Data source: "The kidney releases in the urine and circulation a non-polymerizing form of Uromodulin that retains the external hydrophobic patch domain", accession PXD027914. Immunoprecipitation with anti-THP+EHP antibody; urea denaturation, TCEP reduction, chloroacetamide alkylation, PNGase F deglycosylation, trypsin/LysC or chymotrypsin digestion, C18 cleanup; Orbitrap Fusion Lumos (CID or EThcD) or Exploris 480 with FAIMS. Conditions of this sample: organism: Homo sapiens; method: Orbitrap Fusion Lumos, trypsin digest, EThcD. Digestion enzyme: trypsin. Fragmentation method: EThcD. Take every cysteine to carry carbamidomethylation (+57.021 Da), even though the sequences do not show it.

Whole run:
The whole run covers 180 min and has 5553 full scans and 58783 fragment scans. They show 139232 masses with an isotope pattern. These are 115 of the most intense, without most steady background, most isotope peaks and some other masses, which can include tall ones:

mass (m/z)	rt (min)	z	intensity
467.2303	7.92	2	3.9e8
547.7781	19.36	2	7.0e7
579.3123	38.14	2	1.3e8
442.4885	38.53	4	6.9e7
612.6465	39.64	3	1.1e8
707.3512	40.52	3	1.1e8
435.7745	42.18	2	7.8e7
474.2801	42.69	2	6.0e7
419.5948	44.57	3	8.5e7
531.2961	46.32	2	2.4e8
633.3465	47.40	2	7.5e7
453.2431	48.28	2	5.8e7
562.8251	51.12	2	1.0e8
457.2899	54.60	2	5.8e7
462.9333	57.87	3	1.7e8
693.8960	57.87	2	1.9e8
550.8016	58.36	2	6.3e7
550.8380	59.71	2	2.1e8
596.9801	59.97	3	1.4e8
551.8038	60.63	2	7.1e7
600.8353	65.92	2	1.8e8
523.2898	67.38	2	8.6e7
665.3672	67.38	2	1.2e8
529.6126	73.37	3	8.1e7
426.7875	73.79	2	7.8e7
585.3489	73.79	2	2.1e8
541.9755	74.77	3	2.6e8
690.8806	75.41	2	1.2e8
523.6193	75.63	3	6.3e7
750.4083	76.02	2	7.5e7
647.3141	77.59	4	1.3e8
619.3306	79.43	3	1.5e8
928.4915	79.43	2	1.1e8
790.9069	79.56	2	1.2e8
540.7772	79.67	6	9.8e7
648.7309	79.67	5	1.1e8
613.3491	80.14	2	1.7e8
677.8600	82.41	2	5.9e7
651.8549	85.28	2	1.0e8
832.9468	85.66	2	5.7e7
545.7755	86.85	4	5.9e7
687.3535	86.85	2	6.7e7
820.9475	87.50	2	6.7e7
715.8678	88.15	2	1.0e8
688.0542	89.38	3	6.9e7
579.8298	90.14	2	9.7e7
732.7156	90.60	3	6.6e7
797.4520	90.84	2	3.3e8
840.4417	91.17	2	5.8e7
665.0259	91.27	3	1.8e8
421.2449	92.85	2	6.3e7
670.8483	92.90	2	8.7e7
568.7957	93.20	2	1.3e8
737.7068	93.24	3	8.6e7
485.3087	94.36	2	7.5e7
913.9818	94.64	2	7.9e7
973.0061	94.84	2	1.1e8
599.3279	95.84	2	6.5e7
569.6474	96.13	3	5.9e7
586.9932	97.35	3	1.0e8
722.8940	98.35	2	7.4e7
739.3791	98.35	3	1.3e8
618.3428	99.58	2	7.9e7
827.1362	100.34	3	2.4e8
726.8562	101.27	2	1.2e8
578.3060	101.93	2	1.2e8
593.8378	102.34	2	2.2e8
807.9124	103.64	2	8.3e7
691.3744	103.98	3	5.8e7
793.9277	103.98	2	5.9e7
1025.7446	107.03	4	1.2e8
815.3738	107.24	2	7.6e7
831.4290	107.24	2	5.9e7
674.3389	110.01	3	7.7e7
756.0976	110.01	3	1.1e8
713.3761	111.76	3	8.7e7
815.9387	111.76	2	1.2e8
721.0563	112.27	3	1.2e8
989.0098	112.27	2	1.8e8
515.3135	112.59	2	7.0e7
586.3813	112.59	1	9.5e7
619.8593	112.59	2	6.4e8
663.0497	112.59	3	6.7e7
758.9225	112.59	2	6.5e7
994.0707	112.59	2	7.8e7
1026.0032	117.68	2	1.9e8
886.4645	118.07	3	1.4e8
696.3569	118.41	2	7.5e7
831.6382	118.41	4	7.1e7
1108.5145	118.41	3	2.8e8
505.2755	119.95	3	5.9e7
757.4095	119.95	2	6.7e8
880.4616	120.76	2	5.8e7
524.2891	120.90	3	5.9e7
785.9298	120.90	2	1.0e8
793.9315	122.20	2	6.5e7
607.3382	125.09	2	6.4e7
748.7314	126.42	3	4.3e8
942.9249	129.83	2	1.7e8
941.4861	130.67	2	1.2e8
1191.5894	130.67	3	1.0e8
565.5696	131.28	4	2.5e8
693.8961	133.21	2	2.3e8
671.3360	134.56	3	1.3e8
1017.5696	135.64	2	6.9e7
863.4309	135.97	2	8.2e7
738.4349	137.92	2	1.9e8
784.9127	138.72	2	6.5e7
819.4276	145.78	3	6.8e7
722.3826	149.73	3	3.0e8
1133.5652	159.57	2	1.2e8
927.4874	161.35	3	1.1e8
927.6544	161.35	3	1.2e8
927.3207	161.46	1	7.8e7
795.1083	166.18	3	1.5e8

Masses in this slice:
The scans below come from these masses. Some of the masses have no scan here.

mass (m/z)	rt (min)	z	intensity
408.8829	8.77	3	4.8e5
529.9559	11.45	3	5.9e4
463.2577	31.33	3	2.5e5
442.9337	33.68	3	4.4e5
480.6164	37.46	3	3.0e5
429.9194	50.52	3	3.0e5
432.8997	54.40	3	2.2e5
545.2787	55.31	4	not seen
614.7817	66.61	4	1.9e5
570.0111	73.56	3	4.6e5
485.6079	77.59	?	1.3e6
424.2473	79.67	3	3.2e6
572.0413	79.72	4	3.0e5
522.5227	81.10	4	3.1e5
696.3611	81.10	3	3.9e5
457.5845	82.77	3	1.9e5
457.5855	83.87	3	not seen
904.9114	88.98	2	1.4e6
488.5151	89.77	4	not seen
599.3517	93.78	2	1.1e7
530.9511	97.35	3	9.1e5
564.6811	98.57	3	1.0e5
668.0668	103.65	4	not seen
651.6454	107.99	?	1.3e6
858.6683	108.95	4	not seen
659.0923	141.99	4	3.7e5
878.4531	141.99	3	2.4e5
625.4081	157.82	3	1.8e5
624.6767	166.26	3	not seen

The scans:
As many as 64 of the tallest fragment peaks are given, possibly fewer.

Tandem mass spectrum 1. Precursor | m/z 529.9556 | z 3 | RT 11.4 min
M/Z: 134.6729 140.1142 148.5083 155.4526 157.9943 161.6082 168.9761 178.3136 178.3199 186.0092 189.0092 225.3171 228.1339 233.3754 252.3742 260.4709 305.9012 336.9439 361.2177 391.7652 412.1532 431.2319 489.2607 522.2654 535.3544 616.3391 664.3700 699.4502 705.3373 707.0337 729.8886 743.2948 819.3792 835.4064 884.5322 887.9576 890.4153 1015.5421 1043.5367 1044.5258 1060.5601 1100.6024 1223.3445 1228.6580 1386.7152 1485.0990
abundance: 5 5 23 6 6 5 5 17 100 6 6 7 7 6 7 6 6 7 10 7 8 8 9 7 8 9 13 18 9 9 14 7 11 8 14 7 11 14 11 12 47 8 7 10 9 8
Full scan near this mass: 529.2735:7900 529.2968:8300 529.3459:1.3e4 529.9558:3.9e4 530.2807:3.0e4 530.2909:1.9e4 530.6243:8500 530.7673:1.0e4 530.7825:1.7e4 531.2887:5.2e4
Peptide matches:
  KGTGKPLANDTQVMK | 99%
Peak assignments:
m/z 699.4502: c7
m/z 884.5322: c9
m/z 729.8886: c14 2+
m/z 664.3700: c13 2+
m/z 819.3792: z7
m/z 890.4153: z8
m/z 1228.6580: c12
m/z 361.2177: c4
m/z 489.2607: z4
m/z 1386.7152: z13
m/z 705.3373: z6
m/z 1100.6024: c11
m/z 228.1339: b5-NH3 2+

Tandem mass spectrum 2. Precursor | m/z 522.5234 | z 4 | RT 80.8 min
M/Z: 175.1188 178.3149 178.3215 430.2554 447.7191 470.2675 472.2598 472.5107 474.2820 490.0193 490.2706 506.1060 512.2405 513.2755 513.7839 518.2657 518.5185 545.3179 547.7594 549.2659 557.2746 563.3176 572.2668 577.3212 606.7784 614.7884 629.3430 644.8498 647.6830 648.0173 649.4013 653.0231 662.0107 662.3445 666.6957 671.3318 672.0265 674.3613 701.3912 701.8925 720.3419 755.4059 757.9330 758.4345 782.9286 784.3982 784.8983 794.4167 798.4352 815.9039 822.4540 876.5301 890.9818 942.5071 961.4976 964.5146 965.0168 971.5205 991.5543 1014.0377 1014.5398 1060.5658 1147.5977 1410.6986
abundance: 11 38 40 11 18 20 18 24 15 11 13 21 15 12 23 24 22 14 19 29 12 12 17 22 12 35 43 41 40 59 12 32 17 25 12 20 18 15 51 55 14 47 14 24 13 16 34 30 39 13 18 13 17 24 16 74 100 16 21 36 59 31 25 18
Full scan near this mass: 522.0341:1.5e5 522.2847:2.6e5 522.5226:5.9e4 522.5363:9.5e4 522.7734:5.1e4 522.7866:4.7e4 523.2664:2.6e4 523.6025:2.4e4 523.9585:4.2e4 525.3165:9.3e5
Peptide matches:
  SKVFGLNLDYNYRDVQR | 99%
Peak assignments:
m/z 614.7884: y9 2+
m/z 784.8983: y12 2+
m/z 794.4167: c13 2+
m/z 549.2659: z8 2+
m/z 662.3445: z16 3+ 13C
m/z 991.5543: c9
m/z 671.3318: y10 2+
m/z 662.0107: z16 3+
m/z 720.3419: z11 2+
m/z 876.5301: c8
m/z 606.7784: z9 2+
m/z 557.2746: y8 2+
m/z 649.4013: c6
m/z 430.2554: b8 2+
m/z 175.1188: y1

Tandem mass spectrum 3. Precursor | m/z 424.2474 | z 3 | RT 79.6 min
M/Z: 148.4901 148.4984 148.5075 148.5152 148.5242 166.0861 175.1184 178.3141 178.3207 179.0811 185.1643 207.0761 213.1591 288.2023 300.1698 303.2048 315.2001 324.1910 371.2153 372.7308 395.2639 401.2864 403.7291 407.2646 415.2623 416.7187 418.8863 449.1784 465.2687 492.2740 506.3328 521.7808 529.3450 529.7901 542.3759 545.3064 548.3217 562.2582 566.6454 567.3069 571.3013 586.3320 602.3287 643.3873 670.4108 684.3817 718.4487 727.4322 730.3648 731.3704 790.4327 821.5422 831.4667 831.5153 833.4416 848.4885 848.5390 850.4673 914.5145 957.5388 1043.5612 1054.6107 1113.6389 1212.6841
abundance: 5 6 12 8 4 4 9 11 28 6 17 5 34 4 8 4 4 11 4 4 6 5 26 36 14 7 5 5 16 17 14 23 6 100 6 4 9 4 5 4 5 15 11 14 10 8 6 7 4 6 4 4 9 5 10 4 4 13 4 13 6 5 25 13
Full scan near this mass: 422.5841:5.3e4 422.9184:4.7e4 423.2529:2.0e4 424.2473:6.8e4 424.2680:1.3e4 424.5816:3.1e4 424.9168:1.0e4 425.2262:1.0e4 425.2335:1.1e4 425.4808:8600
Peptide matches:
  VIEWGELIRR | 99%
Peak assignments:
m/z 529.7901: y8 2+
m/z 213.1591: b2
m/z 1113.6389: c9
m/z 521.7808: z8 2+
m/z 185.1643: a2
m/z 465.2687: y7 2+
m/z 586.3320: y9 2+
m/z 957.5388: c8
m/z 324.1910: b3-H2O
m/z 602.3287: c5
m/z 670.4108: z5
m/z 175.1184: y1
m/z 727.4322: z6
m/z 1043.5612: z8+H
m/z 731.3704: c6
m/z 542.3759: z4+H
m/z 545.3064: c4
m/z 730.3648: c6-H
m/z 315.2001: z2
m/z 914.5145: z7+H

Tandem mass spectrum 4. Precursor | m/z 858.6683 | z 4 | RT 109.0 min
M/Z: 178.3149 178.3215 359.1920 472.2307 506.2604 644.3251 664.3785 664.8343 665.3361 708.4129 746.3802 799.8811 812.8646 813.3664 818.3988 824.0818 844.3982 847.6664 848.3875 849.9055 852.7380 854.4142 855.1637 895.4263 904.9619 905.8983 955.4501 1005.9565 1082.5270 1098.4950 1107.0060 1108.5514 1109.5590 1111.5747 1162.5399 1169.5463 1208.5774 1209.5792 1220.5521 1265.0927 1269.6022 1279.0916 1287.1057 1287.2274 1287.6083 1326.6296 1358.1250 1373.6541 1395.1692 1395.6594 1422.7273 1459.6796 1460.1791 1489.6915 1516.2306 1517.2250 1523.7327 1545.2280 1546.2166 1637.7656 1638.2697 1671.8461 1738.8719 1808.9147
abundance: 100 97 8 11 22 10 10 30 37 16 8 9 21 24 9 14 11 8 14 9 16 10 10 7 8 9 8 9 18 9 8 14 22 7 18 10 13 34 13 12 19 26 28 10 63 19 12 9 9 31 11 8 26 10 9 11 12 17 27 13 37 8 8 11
Peptide matches:
  VPQNYVLYDKGAGSIDAEPETSWNHELGWR | 90%
Peak assignments:
m/z 1638.2697: c29 2+ 13C
m/z 1546.2166: z27 2+
m/z 1460.1791: c26 2+ 13C
m/z 813.3664: z13 2+ 13C
m/z 1109.5590: c9
m/z 812.8646: z13 2+
m/z 1326.6296: c24 2+
m/z 1082.5270: c20 2+
m/z 1162.5399: z21 2+
m/z 1545.2280: y27-H2O 2+
m/z 848.3875: z14 2+
m/z 1108.5514: c9-H
m/z 1637.7656: c29 2+
m/z 1358.1250: z24 2+
m/z 1808.9147: c17
m/z 1422.7273: c13
m/z 644.3251: z5
m/z 854.4142: precursor-NH3 4+
m/z 1169.5463: z9+H
m/z 905.8983: z15 2+
m/z 1516.2306: c27 2+
m/z 1098.4950: z20 2+
m/z 1005.9565: z17 2+
m/z 1395.1692: c25 2+
m/z 1459.6796: c26 2+
m/z 904.9619: c17 2+
m/z 895.4263: z7

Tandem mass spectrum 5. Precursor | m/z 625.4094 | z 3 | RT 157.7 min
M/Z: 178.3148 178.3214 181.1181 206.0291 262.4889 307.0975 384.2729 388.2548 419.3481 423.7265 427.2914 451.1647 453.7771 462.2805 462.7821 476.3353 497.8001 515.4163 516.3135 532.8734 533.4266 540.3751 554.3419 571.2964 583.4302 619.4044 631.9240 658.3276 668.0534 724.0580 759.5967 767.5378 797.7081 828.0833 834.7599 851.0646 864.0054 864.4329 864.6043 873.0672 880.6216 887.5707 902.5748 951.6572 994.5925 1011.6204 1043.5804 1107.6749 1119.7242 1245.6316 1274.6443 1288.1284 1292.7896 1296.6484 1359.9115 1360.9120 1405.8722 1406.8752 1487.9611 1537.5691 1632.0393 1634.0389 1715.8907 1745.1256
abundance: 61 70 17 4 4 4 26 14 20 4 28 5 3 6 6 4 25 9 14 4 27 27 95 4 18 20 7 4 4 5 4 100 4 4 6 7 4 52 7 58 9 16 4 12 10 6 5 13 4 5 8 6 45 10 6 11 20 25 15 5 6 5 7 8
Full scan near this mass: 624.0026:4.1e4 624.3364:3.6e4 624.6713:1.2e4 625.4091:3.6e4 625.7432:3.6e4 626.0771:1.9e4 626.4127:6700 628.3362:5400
Peptide matches:
  KLEQIPTIALPALLLLK | 99%
Peak assignments:
m/z 767.5378: y7
m/z 554.3419: b10 2+
m/z 873.0672: c16 2+
m/z 1292.7896: c12
m/z 384.2729: y7 2+
m/z 497.8001: b9 2+
m/z 1406.8752: c13 13C
m/z 1405.8722: c13
m/z 619.4044: precursor-H2O 3+
m/z 583.4302: z5
m/z 1487.9611: z14
m/z 516.3135: c4
m/z 388.2548: c3
m/z 1107.6749: b10
m/z 951.6572: y9
m/z 1360.9120: z13+H
m/z 994.5925: b9
m/z 880.6216: y8
m/z 1745.1256: c16
m/z 864.6043: z8
m/z 631.9240: y12 2+
m/z 1632.0393: c15
m/z 462.7821: b8 2+ 13C
m/z 462.2805: b8 2+
m/z 1359.9115: z13
m/z 1011.6204: c9
m/z 476.3353: y9 2+
m/z 532.8734: y10 2+

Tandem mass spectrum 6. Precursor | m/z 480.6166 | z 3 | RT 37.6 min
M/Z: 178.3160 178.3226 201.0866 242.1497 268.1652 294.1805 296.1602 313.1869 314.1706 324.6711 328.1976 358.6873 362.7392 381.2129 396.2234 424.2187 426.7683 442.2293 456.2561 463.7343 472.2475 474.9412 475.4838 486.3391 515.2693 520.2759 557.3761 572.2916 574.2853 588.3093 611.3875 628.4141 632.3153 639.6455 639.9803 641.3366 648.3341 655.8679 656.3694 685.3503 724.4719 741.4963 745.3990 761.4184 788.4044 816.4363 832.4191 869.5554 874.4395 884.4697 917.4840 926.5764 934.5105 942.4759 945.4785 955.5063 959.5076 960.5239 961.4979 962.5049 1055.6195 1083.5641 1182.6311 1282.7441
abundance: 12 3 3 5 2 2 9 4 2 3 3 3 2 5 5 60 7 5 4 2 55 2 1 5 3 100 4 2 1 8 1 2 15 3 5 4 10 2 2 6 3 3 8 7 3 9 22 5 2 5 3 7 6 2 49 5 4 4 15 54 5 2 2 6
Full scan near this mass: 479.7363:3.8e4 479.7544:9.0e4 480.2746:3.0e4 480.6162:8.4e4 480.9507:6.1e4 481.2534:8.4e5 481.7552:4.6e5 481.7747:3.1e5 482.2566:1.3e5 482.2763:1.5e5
Peptide matches:
  LKVQAAIQGEQVR | 90%
Peak assignments:
m/z 588.3093: y5
m/z 926.5764: c9
m/z 426.7683: b8 2+
m/z 1282.7441: c12
m/z 486.3391: c4
m/z 955.5063: z9
m/z 1055.6195: c10
m/z 884.4697: z8
m/z 869.5554: c8
m/z 557.3761: c5
m/z 741.4963: c7
m/z 515.2693: z4
m/z 358.6873: y6 2+
m/z 724.4719: b7
m/z 656.3694: z12 2+ 13C
m/z 362.7392: b7 2+
m/z 474.9412: precursor-NH3 3+
m/z 655.8679: z12 2+
m/z 572.2916: z5
m/z 1182.6311: z11
m/z 1083.5641: z10
m/z 628.4141: c6
m/z 611.3875: b6

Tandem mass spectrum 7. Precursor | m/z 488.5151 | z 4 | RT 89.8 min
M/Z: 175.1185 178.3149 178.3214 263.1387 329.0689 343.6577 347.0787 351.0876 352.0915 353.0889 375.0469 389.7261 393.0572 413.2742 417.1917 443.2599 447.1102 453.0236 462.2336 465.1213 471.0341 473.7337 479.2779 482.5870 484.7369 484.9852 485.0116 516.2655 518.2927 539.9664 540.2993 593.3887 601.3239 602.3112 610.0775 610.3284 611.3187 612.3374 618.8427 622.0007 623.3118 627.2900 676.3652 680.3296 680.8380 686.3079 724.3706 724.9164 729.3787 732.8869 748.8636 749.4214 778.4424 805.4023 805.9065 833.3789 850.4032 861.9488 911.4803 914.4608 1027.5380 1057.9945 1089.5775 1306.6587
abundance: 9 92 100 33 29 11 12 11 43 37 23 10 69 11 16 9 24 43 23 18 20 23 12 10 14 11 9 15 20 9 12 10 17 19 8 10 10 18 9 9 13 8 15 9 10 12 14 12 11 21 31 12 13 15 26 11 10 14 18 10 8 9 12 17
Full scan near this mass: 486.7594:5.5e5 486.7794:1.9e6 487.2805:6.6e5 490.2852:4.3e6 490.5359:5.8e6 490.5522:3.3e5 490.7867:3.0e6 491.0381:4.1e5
Peptide matches:
  FWLHQANLSMNHLIVK | 99%
Peak assignments:
m/z 748.8636: c12 2+
m/z 805.9065: c13 2+ 13C
m/z 602.3112: b15 3+
m/z 911.4803: c15 2+
m/z 612.3374: z11 2+
m/z 601.3239: c4
m/z 676.3652: z12 2+
m/z 805.4023: c13 2+
m/z 861.9488: c14 2+
m/z 623.3118: c10 2+
m/z 540.2993: y14 3+ 13C
m/z 729.3787: c5
m/z 914.4608: c7
m/z 593.3887: z5
m/z 680.3296: c11 2+
m/z 539.9664: y14 3+
m/z 1027.5380: c8

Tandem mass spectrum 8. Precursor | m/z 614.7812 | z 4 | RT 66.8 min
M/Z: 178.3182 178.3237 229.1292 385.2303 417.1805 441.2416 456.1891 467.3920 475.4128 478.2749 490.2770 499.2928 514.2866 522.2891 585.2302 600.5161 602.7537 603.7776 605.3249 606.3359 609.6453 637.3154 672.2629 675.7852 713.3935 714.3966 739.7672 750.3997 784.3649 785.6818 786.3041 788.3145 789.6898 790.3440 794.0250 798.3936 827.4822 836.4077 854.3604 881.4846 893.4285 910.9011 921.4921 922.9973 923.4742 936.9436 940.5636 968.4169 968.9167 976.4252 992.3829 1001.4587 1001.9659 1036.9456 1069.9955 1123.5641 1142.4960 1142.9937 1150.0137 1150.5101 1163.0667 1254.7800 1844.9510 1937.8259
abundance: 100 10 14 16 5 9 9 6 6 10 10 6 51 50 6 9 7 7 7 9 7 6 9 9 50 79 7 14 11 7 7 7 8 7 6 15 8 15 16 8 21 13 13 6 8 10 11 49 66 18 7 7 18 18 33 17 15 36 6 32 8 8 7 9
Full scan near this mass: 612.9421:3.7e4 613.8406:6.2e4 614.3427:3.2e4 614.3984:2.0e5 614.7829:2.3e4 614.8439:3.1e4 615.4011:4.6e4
Peptide matches:
  RNPHDIELMMFAQANSEHCR | 99%
Peak assignments:
m/z 968.9167: z16 2+ 13C
m/z 522.2891: c4
m/z 968.4169: z16 2+
m/z 1142.9937: z19 2+ 13C
m/z 1069.9955: c18 2+
m/z 1150.5101: y19 2+
m/z 893.4285: c15 2+
m/z 976.4252: y16 2+
m/z 1036.9456: z17 2+
m/z 1123.5641: c9
m/z 854.3604: z14 2+
m/z 385.2303: c3
m/z 836.4077: c14 2+
m/z 1142.4960: z19 2+
m/z 750.3997: c6
m/z 910.9011: z15 2+
m/z 936.9436: c16 2+
m/z 672.2629: z5
m/z 675.7852: y11 2+
m/z 456.1891: z3
m/z 786.3041: z6
m/z 1001.4587: c17 2+
m/z 637.3154: c5
m/z 585.2302: z4
m/z 1150.0137: c19 2+

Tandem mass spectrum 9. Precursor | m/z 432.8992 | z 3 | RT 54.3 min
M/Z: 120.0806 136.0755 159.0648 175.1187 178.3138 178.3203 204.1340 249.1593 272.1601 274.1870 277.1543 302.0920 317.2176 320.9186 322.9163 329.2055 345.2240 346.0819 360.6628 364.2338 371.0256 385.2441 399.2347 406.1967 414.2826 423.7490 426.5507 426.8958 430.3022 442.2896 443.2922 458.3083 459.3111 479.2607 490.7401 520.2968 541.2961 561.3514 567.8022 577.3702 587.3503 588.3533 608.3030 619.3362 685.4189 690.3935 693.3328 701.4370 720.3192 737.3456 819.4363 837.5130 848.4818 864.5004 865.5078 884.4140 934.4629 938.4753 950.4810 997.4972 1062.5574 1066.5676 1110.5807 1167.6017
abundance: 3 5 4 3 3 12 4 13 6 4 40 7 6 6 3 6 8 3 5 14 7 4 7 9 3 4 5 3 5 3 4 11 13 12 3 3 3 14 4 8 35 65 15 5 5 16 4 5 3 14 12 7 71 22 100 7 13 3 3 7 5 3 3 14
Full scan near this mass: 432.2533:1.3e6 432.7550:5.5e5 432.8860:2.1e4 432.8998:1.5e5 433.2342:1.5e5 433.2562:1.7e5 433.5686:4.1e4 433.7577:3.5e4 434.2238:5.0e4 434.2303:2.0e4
Peptide matches:
  FAKDEEFIIGK | 99%
Peak assignments:
m/z 690.3935: z6
m/z 608.3030: c5
m/z 561.3514: z5
m/z 737.3456: c6
m/z 364.2338: c3
m/z 1167.6017: c10
m/z 934.4629: z8
m/z 479.2607: c4
m/z 819.4363: z7
m/z 577.3702: y5
m/z 997.4972: c8
m/z 884.4140: c7
m/z 317.2176: y3
m/z 1062.5574: z9
m/z 430.3022: y4
m/z 360.6628: b6 2+
m/z 204.1340: y2
m/z 120.0806: immonium F
m/z 426.8958: precursor-H2O 3+
m/z 1110.5807: c9
m/z 950.4810: y8
m/z 720.3192: b6
m/z 414.2826: z4
m/z 490.7401: b8 2+

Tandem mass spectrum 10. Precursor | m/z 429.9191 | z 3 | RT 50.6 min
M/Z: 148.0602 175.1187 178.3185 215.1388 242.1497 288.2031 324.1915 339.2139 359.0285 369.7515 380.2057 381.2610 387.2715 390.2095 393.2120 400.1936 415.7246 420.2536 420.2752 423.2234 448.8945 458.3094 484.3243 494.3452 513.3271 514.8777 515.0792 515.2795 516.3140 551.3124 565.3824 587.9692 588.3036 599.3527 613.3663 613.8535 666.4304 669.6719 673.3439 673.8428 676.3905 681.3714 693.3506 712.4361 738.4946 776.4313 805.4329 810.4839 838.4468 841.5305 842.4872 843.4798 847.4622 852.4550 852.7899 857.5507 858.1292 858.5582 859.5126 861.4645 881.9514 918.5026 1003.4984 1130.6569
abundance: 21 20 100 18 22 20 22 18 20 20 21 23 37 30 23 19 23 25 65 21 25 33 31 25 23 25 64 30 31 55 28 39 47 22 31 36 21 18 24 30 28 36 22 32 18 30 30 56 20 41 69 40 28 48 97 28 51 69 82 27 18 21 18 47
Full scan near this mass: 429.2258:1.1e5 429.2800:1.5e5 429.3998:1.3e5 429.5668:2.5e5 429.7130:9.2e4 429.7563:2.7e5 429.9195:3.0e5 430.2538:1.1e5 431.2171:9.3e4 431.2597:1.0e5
Peptide matches:
  LGKPAEYAALVR | 99%
Peak assignments:
m/z 551.3124: z10 2+
m/z 1130.6569: c11
m/z 387.2715: y3
m/z 458.3094: y4
m/z 613.3663: c6
m/z 484.3243: c5
m/z 805.4329: z7
m/z 776.4313: c7
m/z 847.4622: c8
m/z 676.3905: z6
m/z 415.7246: b8 2+
m/z 513.3271: z5
m/z 380.2057: b7 2+
m/z 918.5026: c9
m/z 175.1187: y1

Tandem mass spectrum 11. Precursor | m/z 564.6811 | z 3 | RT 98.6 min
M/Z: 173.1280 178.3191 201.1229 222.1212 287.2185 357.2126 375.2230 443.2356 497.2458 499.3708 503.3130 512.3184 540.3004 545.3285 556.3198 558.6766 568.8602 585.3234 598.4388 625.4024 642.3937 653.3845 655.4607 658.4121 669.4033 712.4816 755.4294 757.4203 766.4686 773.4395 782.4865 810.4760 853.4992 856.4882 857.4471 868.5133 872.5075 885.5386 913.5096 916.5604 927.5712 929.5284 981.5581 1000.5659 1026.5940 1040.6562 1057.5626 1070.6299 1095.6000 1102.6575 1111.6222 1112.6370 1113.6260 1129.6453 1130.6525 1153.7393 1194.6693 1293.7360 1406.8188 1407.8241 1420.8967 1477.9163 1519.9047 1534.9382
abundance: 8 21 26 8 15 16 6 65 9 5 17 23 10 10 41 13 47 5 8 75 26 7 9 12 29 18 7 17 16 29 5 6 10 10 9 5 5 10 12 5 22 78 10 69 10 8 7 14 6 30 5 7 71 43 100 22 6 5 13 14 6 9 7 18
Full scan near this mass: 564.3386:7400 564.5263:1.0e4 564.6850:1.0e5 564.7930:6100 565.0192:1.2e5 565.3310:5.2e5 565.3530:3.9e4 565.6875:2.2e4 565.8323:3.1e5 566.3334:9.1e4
Peptide matches:
  RLLVVGGAGSLLLPGGGR | 99%
Peak assignments:
m/z 625.4024: b13 2+
m/z 443.2356: y5
m/z 568.8602: b12 2+
m/z 556.3198: y6
m/z 669.4033: y7
m/z 512.3184: b11 2+
m/z 1153.7393: c12
m/z 927.5712: c10
m/z 1534.9382: c17
m/z 712.4816: c7
m/z 503.3130: b11-H2O 2+
m/z 766.4686: z8
m/z 287.2185: c2
m/z 1407.8241: z16+H
m/z 1406.8188: z16
m/z 558.6766: precursor-H2O 3+
m/z 540.3004: z6
m/z 981.5581: z11
m/z 853.4992: z9
m/z 1477.9163: c16
m/z 655.4607: c6
m/z 222.1212: y5 2+
m/z 1040.6562: c11
m/z 598.4388: c5
m/z 653.3845: z7
m/z 1519.9047: z17
m/z 1194.6693: z14
m/z 1095.6000: z13
m/z 1420.8967: c15
m/z 782.4865: y8
m/z 499.3708: c4
m/z 1293.7360: z15
m/z 1111.6222: y13
Probably co-isolated: SLGVDLGIIDK (2+, m/z 565.33): b2 201.1229, b4 357.2126, y3 375.2230, y5 545.3285, b6 585.3234, y6 658.4121, b8 755.4294, y7 773.4395, b9 868.5133, y8 872.5075, y9 929.5284

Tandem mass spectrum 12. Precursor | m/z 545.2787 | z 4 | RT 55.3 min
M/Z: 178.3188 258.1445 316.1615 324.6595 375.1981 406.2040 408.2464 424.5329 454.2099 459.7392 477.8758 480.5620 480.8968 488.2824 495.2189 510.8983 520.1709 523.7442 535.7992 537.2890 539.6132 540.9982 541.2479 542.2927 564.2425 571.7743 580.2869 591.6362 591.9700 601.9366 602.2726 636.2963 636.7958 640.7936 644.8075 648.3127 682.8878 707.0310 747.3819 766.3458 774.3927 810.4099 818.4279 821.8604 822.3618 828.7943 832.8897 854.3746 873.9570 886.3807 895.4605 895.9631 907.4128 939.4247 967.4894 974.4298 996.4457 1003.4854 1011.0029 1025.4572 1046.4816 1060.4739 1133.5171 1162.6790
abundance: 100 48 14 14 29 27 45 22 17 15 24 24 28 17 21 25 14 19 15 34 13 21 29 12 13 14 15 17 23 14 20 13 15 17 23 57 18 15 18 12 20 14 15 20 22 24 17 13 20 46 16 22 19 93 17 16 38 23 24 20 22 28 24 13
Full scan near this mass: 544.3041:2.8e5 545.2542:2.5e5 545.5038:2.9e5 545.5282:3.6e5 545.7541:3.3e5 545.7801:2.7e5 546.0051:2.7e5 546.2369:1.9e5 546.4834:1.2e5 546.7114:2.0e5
Peptide matches:
  RDIIVVIDAGHGGEDPGASGSR | 90%
Peak assignments:
m/z 406.2040: y4
m/z 1011.0029: c21 2+
m/z 1003.4854: z21 2+
m/z 591.9700: b18 3+ 13C
m/z 895.9631: c18 2+ 13C
m/z 495.2189: y11 2+
m/z 774.3927: b15 2+
m/z 967.4894: c20 2+
m/z 832.8897: z18 2+
m/z 591.6362: b18 3+
m/z 895.4605: c18 2+
m/z 316.1615: y7 2+

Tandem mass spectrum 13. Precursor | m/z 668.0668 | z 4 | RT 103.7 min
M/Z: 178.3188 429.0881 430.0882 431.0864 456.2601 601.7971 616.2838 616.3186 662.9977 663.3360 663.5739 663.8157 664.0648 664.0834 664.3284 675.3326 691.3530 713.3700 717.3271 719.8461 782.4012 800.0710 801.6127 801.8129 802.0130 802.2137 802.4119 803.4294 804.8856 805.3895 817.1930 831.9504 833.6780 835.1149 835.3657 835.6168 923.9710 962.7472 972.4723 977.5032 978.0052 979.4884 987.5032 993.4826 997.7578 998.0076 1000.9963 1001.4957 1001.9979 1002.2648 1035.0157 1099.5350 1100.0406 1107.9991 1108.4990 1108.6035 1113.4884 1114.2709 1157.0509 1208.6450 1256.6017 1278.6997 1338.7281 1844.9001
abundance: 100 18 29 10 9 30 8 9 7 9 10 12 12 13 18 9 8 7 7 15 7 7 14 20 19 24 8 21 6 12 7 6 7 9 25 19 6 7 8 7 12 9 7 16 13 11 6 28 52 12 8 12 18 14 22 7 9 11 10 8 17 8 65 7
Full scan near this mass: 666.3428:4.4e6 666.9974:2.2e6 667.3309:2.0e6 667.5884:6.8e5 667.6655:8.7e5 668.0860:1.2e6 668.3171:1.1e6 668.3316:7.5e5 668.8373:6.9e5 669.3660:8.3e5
Peptide matches:
  FYKDYAGGTDLGVFGAHDNVYFGR | 90%
Peak assignments:
m/z 1108.4990: z21 2+ 13C
m/z 719.8461: y13 2+
m/z 1107.9991: z21 2+
m/z 664.0648: precursor-NH3 4+ 13C
m/z 805.3895: c6
m/z 663.8157: precursor-NH3 4+
m/z 456.2601: c3
m/z 616.2838: b11 2+
m/z 717.3271: b5
m/z 804.8856: c15 2+

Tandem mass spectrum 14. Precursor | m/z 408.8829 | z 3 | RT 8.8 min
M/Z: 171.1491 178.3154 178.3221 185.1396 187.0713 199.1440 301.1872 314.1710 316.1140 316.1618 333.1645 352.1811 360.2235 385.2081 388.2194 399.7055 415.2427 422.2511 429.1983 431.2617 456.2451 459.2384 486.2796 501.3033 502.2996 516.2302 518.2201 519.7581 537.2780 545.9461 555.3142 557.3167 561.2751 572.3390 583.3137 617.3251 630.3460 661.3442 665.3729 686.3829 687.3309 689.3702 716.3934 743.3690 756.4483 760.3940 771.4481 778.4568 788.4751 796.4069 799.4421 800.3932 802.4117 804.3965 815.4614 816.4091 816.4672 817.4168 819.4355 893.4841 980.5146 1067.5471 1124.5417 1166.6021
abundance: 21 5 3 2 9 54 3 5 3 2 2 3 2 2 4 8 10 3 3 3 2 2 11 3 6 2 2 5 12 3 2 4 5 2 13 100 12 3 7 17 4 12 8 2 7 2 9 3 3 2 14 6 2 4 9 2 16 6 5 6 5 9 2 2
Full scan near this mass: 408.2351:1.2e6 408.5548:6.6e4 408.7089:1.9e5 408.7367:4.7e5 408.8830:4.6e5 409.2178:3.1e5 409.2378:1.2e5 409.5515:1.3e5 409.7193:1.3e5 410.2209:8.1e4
Peptide matches:
  GIHPDKLDSSR | 99%
Peak assignments:
m/z 689.3702: z6
m/z 537.2780: c5
m/z 1067.5471: c10
m/z 665.3729: c6
m/z 893.4841: c8
m/z 561.2751: z5
m/z 519.7581: z9 2+
m/z 980.5146: c9
m/z 804.3965: z7
m/z 422.2511: c4
m/z 352.1811: y9 3+
m/z 778.4568: c7
m/z 459.2384: y8 2+
m/z 316.1618: b6-NH3 2+
m/z 333.1645: z3
m/z 802.4117: y7-H2O
Probably co-isolated: VVDAAVNK (2+, m/z 408.24): b2 199.1440, b3 314.1710, y3 360.2235, b4 385.2081, y4 431.2617, b5 456.2451, y5 502.2996, b6 555.3142, y6 617.3251, y7 716.3934

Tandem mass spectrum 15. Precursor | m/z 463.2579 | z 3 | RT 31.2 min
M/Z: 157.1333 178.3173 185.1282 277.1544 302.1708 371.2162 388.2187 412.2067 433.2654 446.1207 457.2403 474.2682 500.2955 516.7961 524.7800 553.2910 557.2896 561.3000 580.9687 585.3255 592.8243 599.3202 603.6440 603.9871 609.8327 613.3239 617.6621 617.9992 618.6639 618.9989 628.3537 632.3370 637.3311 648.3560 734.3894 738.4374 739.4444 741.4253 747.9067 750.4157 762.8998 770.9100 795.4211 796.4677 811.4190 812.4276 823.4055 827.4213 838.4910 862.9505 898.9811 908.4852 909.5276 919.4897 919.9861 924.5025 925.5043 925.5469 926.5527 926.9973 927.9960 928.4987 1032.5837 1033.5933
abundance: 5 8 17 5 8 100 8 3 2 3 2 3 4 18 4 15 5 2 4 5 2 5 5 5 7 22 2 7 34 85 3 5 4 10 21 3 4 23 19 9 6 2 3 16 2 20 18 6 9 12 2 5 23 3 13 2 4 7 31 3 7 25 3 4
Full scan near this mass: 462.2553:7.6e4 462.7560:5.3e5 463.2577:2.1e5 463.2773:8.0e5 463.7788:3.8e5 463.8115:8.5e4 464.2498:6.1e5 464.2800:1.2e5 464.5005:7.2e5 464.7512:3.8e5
Peptide matches: none found

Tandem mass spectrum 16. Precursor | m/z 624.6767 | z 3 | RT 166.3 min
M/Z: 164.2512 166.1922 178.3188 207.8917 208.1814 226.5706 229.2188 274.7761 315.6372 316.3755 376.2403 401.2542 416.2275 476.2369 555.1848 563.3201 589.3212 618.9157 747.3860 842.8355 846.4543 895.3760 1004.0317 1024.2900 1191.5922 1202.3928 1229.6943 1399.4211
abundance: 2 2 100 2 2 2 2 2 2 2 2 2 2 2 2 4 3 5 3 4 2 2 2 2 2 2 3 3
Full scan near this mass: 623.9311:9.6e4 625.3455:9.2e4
Peptide matches:
  ALGADCVLLIVSALDDVK | 90%
Peak assignments:
m/z 589.3212: y5
m/z 747.3860: y7
m/z 1229.6943: c12
m/z 846.4543: y8
m/z 476.2369: y4

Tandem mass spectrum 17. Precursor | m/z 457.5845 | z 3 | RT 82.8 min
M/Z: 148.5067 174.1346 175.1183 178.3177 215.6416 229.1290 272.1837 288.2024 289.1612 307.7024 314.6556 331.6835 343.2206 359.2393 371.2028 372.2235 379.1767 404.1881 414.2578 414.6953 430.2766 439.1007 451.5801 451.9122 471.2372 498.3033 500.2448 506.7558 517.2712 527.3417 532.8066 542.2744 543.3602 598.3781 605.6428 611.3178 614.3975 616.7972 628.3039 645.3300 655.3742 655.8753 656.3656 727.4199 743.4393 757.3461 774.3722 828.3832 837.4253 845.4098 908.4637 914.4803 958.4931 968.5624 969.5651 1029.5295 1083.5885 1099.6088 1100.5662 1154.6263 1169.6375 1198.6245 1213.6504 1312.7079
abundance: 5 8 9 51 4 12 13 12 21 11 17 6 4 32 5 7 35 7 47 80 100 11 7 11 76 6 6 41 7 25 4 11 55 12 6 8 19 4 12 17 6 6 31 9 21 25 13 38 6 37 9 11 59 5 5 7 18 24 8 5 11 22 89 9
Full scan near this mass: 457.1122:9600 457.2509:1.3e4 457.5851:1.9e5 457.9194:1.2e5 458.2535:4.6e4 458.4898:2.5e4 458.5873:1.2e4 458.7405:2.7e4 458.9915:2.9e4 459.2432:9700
Peptide matches:
  RDDLQEAIAALR | 99%
Peak assignments:
m/z 430.2766: y4
m/z 1213.6504: c11
m/z 414.6953: b7 2+
m/z 471.2372: b8 2+
m/z 958.4931: c8
m/z 543.3602: y5
m/z 414.2578: z4
m/z 506.7558: b9 2+
m/z 828.3832: b7
m/z 845.4098: c7
m/z 379.1767: b6 2+
m/z 359.2393: y3
m/z 527.3417: z5
m/z 757.3461: b6
m/z 1099.6088: y10
m/z 1198.6245: z11
m/z 289.1612: c2
m/z 743.4393: y7
m/z 614.3975: y6
m/z 1083.5885: z10
m/z 645.3300: c5
m/z 314.6556: b5 2+
m/z 272.1837: z2
m/z 774.3722: c6
m/z 628.3039: b5
m/z 288.2024: y2
m/z 598.3781: z6
m/z 451.9122: precursor-NH3 3+
m/z 307.7024: y6 2+
m/z 542.2744: b10 2+
m/z 727.4199: z7
m/z 175.1183: y1
m/z 1100.5662: c10
m/z 174.1346: c1
m/z 372.2235: y7 2+
m/z 404.1881: c3
m/z 1029.5295: c9
m/z 451.5801: precursor-H2O 3+
m/z 517.2712: c4
m/z 500.2448: b4
m/z 969.5651: z9+H
m/z 968.5624: z9
m/z 215.6416: y4 2+
m/z 343.2206: z3

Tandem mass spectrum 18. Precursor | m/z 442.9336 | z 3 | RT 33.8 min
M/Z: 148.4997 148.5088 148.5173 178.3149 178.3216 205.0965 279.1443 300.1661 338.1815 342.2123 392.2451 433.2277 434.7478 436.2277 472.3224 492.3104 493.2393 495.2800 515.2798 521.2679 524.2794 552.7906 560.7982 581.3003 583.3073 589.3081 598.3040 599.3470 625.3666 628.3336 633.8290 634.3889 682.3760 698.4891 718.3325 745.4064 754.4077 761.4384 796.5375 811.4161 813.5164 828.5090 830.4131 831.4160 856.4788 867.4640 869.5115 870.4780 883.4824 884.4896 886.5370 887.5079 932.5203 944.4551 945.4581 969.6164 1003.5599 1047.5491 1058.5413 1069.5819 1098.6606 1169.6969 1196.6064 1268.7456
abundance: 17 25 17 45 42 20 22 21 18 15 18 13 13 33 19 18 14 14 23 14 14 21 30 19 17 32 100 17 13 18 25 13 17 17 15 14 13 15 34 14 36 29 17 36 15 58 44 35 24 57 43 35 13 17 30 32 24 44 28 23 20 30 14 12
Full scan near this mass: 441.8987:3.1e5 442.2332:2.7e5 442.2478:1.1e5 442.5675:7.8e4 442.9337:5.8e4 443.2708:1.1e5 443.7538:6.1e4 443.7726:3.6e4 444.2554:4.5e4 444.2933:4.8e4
Peptide matches:
  IKVNILDREAR | 90%
Peak assignments:
m/z 813.5164: c7
m/z 969.6164: c8
m/z 1169.6969: c10
m/z 1069.5819: z9
m/z 515.2798: z4
m/z 1098.6606: c9
m/z 472.3224: c4
m/z 599.3470: z10 2+
m/z 698.4891: c6
m/z 856.4788: z7

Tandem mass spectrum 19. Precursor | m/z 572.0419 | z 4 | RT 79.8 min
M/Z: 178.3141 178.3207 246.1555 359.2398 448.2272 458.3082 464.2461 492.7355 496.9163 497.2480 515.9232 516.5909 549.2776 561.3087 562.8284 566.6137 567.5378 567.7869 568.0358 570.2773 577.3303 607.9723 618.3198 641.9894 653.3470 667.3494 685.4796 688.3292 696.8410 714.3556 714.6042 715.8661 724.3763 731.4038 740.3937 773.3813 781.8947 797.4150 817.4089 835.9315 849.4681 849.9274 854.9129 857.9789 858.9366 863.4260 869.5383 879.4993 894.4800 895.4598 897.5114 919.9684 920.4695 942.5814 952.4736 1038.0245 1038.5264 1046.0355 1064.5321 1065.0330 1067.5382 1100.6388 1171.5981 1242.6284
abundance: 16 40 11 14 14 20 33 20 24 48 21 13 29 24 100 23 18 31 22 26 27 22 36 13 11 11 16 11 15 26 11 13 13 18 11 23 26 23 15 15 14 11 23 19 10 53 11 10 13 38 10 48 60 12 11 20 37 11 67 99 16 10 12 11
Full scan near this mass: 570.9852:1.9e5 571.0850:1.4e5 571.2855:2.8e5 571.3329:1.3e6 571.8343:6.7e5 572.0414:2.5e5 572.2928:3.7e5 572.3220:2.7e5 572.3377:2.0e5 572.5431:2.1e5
Peptide matches:
  HGTPSRDWLNPNLGYITTSR | 99%
Peak assignments:
m/z 1065.0330: c19 2+ 13C
m/z 1064.5321: c19 2+
m/z 920.4695: c16 2+ 13C
m/z 863.4260: c15 2+
m/z 919.9684: c16 2+
m/z 497.2480: c5
m/z 895.4598: z15 2+
m/z 1038.5264: z18 2+ 13C
m/z 618.3198: y11 2+
m/z 464.2461: y4
m/z 567.7869: precursor-NH3 4+
m/z 577.3303: y5
m/z 781.8947: c14 2+
m/z 570.2773: b15 3+
m/z 561.3087: z5
m/z 496.9163: b13 3+
m/z 797.4150: y7
m/z 854.9129: b15 2+
m/z 773.3813: b14 2+
m/z 568.0358: precursor-NH3 4+ 13C
m/z 607.9723: b16 3+
m/z 515.9232: b14 3+
m/z 1038.0245: z18 2+
m/z 567.5378: precursor-H2O 4+
m/z 1067.5382: c9
m/z 696.8410: c12 2+
m/z 817.4089: z14 2+
m/z 448.2272: z4
m/z 724.3763: z6
m/z 894.4800: z8
m/z 688.3292: b12 2+
m/z 653.3470: c6
m/z 1046.0355: y18 2+
m/z 740.3937: y6

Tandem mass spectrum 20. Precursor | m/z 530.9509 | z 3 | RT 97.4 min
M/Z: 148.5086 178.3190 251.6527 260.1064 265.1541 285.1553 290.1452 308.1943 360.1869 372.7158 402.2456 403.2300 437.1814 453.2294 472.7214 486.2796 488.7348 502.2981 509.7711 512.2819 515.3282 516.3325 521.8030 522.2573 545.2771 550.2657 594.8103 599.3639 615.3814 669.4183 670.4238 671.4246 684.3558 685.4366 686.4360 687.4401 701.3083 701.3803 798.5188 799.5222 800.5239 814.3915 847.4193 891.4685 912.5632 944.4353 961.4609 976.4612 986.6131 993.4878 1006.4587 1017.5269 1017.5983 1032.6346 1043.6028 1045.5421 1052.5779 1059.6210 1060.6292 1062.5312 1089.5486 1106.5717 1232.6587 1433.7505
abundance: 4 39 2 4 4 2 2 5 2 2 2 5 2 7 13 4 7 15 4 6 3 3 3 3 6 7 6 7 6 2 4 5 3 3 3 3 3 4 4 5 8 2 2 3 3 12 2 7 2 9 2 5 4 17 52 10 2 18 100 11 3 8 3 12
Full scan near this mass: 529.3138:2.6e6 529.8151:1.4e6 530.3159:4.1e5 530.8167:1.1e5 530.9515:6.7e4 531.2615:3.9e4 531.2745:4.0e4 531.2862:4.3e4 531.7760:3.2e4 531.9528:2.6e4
Peptide matches:
  TPSGVIEYEIVEVR | 99%
Peak assignments:
m/z 502.2981: y4
m/z 1433.7505: c13
m/z 993.4878: c9
m/z 1106.5717: c10
m/z 599.3639: z5
m/z 976.4612: b9
m/z 615.3814: y5
m/z 403.2300: y3
m/z 308.1943: y5 2+
m/z 486.2796: z4
m/z 701.3803: c7
m/z 1089.5486: b10
m/z 891.4685: z7
m/z 684.3558: b7
m/z 1232.6587: z10
m/z 847.4193: b8
m/z 251.6527: y4 2+
m/z 360.1869: c4
m/z 372.7158: y6 2+

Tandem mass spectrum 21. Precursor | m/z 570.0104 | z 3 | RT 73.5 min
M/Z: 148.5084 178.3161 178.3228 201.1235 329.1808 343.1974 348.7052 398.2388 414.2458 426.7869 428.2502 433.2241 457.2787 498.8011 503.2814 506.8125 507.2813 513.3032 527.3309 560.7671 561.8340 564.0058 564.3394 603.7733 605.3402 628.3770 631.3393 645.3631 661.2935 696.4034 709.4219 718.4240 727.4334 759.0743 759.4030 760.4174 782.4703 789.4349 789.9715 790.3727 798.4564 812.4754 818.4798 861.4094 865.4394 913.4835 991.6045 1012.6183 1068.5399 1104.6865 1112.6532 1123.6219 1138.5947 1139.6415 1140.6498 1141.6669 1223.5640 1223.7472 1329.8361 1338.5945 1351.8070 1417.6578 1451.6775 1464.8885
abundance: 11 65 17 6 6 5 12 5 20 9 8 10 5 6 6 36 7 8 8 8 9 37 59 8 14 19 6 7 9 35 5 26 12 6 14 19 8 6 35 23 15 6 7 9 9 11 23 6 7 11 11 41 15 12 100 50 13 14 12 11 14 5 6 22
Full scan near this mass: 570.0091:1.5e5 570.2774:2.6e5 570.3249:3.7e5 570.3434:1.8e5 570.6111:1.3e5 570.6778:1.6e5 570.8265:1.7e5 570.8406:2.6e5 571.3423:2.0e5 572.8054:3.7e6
Peptide matches:
  QYAKPLLVVPPQINK | 99%
Peak assignments:
m/z 564.3394: precursor-NH3 3+
m/z 564.0058: precursor-H2O 3+
m/z 506.8125: b9 2+
m/z 696.4034: y6
m/z 789.9715: c14 2+
m/z 718.4240: c6
m/z 991.6045: z9
m/z 1464.8885: c13
m/z 1223.7472: c11
m/z 605.3402: c5
m/z 1351.8070: c12
m/z 348.7052: y6 2+
m/z 1329.8361: z12
m/z 1104.6865: z10
m/z 782.4703: z14 2+
m/z 507.2813: c4-H
m/z 1012.6183: b9
m/z 457.2787: b8 2+
m/z 398.2388: y7 2+

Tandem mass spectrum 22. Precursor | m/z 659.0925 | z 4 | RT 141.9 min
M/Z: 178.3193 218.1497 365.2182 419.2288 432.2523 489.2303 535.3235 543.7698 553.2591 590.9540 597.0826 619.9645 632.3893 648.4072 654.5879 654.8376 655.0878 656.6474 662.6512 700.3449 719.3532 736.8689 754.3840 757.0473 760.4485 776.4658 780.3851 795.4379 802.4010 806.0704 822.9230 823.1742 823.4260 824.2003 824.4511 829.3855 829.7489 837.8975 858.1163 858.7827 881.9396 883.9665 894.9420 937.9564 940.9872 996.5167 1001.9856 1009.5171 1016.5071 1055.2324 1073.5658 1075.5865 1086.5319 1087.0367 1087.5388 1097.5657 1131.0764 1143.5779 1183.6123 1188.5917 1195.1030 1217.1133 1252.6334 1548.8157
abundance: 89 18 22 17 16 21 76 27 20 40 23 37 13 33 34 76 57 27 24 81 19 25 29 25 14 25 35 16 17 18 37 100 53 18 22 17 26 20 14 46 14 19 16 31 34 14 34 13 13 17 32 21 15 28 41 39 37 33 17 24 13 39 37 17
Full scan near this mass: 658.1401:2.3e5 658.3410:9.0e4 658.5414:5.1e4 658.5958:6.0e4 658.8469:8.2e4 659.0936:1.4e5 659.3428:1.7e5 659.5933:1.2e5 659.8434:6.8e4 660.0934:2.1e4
Peptide matches:
  QLDDKHNFALICSDLSQLGLFAK | 95%
Peak assignments:
m/z 700.3449: b18 3+
m/z 654.8376: precursor-NH3 4+
m/z 535.3235: y5
m/z 655.0878: precursor-NH3 4+ 13C
m/z 1087.5388: c19 2+ 13C
m/z 590.9540: b15 3+
m/z 1217.1133: c21 2+
m/z 1131.0764: z20 2+
m/z 1252.6334: c22 2+
m/z 619.9645: b16 3+
m/z 780.3851: c13 2+
m/z 1001.9856: c17 2+
m/z 654.5879: precursor-H2O 4+
m/z 940.9872: z17 2+
m/z 648.4072: y6
m/z 1143.5779: c20 2+
m/z 1073.5658: z19 2+
m/z 937.9564: c16 2+
m/z 754.3840: c6
m/z 1087.0367: c19 2+
m/z 543.7698: c9 2+
m/z 829.7489: b22 3+
m/z 776.4658: y7
m/z 757.0473: b20 3+
m/z 736.8689: c12 2+
m/z 662.6512: b17 3+
m/z 1188.5917: z21 2+
m/z 365.2182: y3
m/z 1075.5865: z10
m/z 489.2303: c4
m/z 553.2591: b14 3+
m/z 837.8975: c14 2+
m/z 719.3532: b19 3+
m/z 883.9665: z16 2+
m/z 218.1497: y2
m/z 806.0704: b21 3+
m/z 829.3855: b14 2+
m/z 1548.8157: z14
m/z 432.2523: y8 2+
m/z 1086.5319: c9
m/z 760.4485: z7
m/z 632.3893: z6
m/z 1009.5171: z18 2+

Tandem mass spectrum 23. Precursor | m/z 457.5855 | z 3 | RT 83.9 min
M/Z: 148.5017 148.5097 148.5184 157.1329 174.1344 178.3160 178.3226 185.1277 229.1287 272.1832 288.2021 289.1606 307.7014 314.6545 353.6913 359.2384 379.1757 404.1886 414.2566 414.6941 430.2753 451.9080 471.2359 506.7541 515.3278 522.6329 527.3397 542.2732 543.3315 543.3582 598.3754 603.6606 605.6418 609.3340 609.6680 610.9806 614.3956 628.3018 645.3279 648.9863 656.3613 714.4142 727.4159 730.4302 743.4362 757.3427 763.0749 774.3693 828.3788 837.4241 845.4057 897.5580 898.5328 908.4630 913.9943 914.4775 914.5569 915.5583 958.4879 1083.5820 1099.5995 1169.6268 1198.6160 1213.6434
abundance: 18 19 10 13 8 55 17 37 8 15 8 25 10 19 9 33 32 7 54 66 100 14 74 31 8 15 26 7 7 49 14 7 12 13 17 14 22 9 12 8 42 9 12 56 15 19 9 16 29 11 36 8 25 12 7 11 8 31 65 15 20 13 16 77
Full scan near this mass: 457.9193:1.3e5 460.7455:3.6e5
The same precursor as scan 17. Recurring here: scan 17's y10, z2, z4, z5, z6, z7, z10 and z11.
Peptide matches:
  RDDLQEAIAALR | 99%
Peak assignments:
m/z 430.2753: y4
m/z 1213.6434: c11
m/z 471.2359: b8 2+
m/z 414.6941: b7 2+
m/z 958.4879: c8
m/z 414.2566: z4
m/z 543.3582: y5
m/z 185.1277: int(AI)
m/z 845.4057: c7
m/z 359.2384: y3
m/z 379.1757: b6 2+
m/z 506.7541: b9 2+
m/z 828.3788: b7
m/z 527.3397: z5
m/z 289.1606: c2
m/z 614.3956: y6
m/z 1099.5995: y10
m/z 314.6545: b5 2+
m/z 757.3427: b6
m/z 774.3693: c6
m/z 1198.6160: z11
m/z 1083.5820: z10
m/z 743.4362: y7
m/z 272.1832: z2
m/z 451.9080: precursor-NH3 3+
m/z 598.3754: z6
m/z 157.1329: int(AI-CO)
m/z 645.3279: c5
m/z 727.4159: z7
m/z 307.7014: y6 2+
m/z 628.3018: b5
m/z 174.1344: c1
m/z 288.2021: y2
m/z 404.1886: c3
m/z 542.2732: b10 2+

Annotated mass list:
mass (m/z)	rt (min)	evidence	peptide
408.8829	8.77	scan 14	GIHPDKLDSSR
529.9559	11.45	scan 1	KGTGKPLANDTQVMK
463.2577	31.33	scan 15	unassigned
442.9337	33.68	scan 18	IKVNILDREAR
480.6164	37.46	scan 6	LKVQAAIQGEQVR
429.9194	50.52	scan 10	LGKPAEYAALVR
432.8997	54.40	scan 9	FAKDEEFIIGK
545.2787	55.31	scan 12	RDIIVVIDAGHGGEDPGASGSR
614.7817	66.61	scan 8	RNPHDIELMMFAQANSEHCR
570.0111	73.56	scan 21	QYAKPLLVVPPQINK
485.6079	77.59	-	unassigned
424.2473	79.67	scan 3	VIEWGELIRR
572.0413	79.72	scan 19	HGTPSRDWLNPNLGYITTSR
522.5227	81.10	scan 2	SKVFGLNLDYNYRDVQR
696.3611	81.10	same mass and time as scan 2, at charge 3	SKVFGLNLDYNYRDVQR
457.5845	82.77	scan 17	RDDLQEAIAALR
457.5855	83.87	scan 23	RDDLQEAIAALR
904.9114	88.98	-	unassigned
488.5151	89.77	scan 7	FWLHQANLSMNHLIVK
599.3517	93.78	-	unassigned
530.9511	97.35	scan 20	TPSGVIEYEIVEVR
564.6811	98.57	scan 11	RLLVVGGAGSLLLPGGGR
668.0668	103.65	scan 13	FYKDYAGGTDLGVFGAHDNVYFGR
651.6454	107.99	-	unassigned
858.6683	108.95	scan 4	VPQNYVLYDKGAGSIDAEPETSWNHELGWR
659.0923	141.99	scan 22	QLDDKHNFALICSDLSQLGLFAK
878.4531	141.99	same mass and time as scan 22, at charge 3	QLDDKHNFALICSDLSQLGLFAK
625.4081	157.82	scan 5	KLEQIPTIALPALLLLK
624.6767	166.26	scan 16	ALGADCVLLIVSALDDVK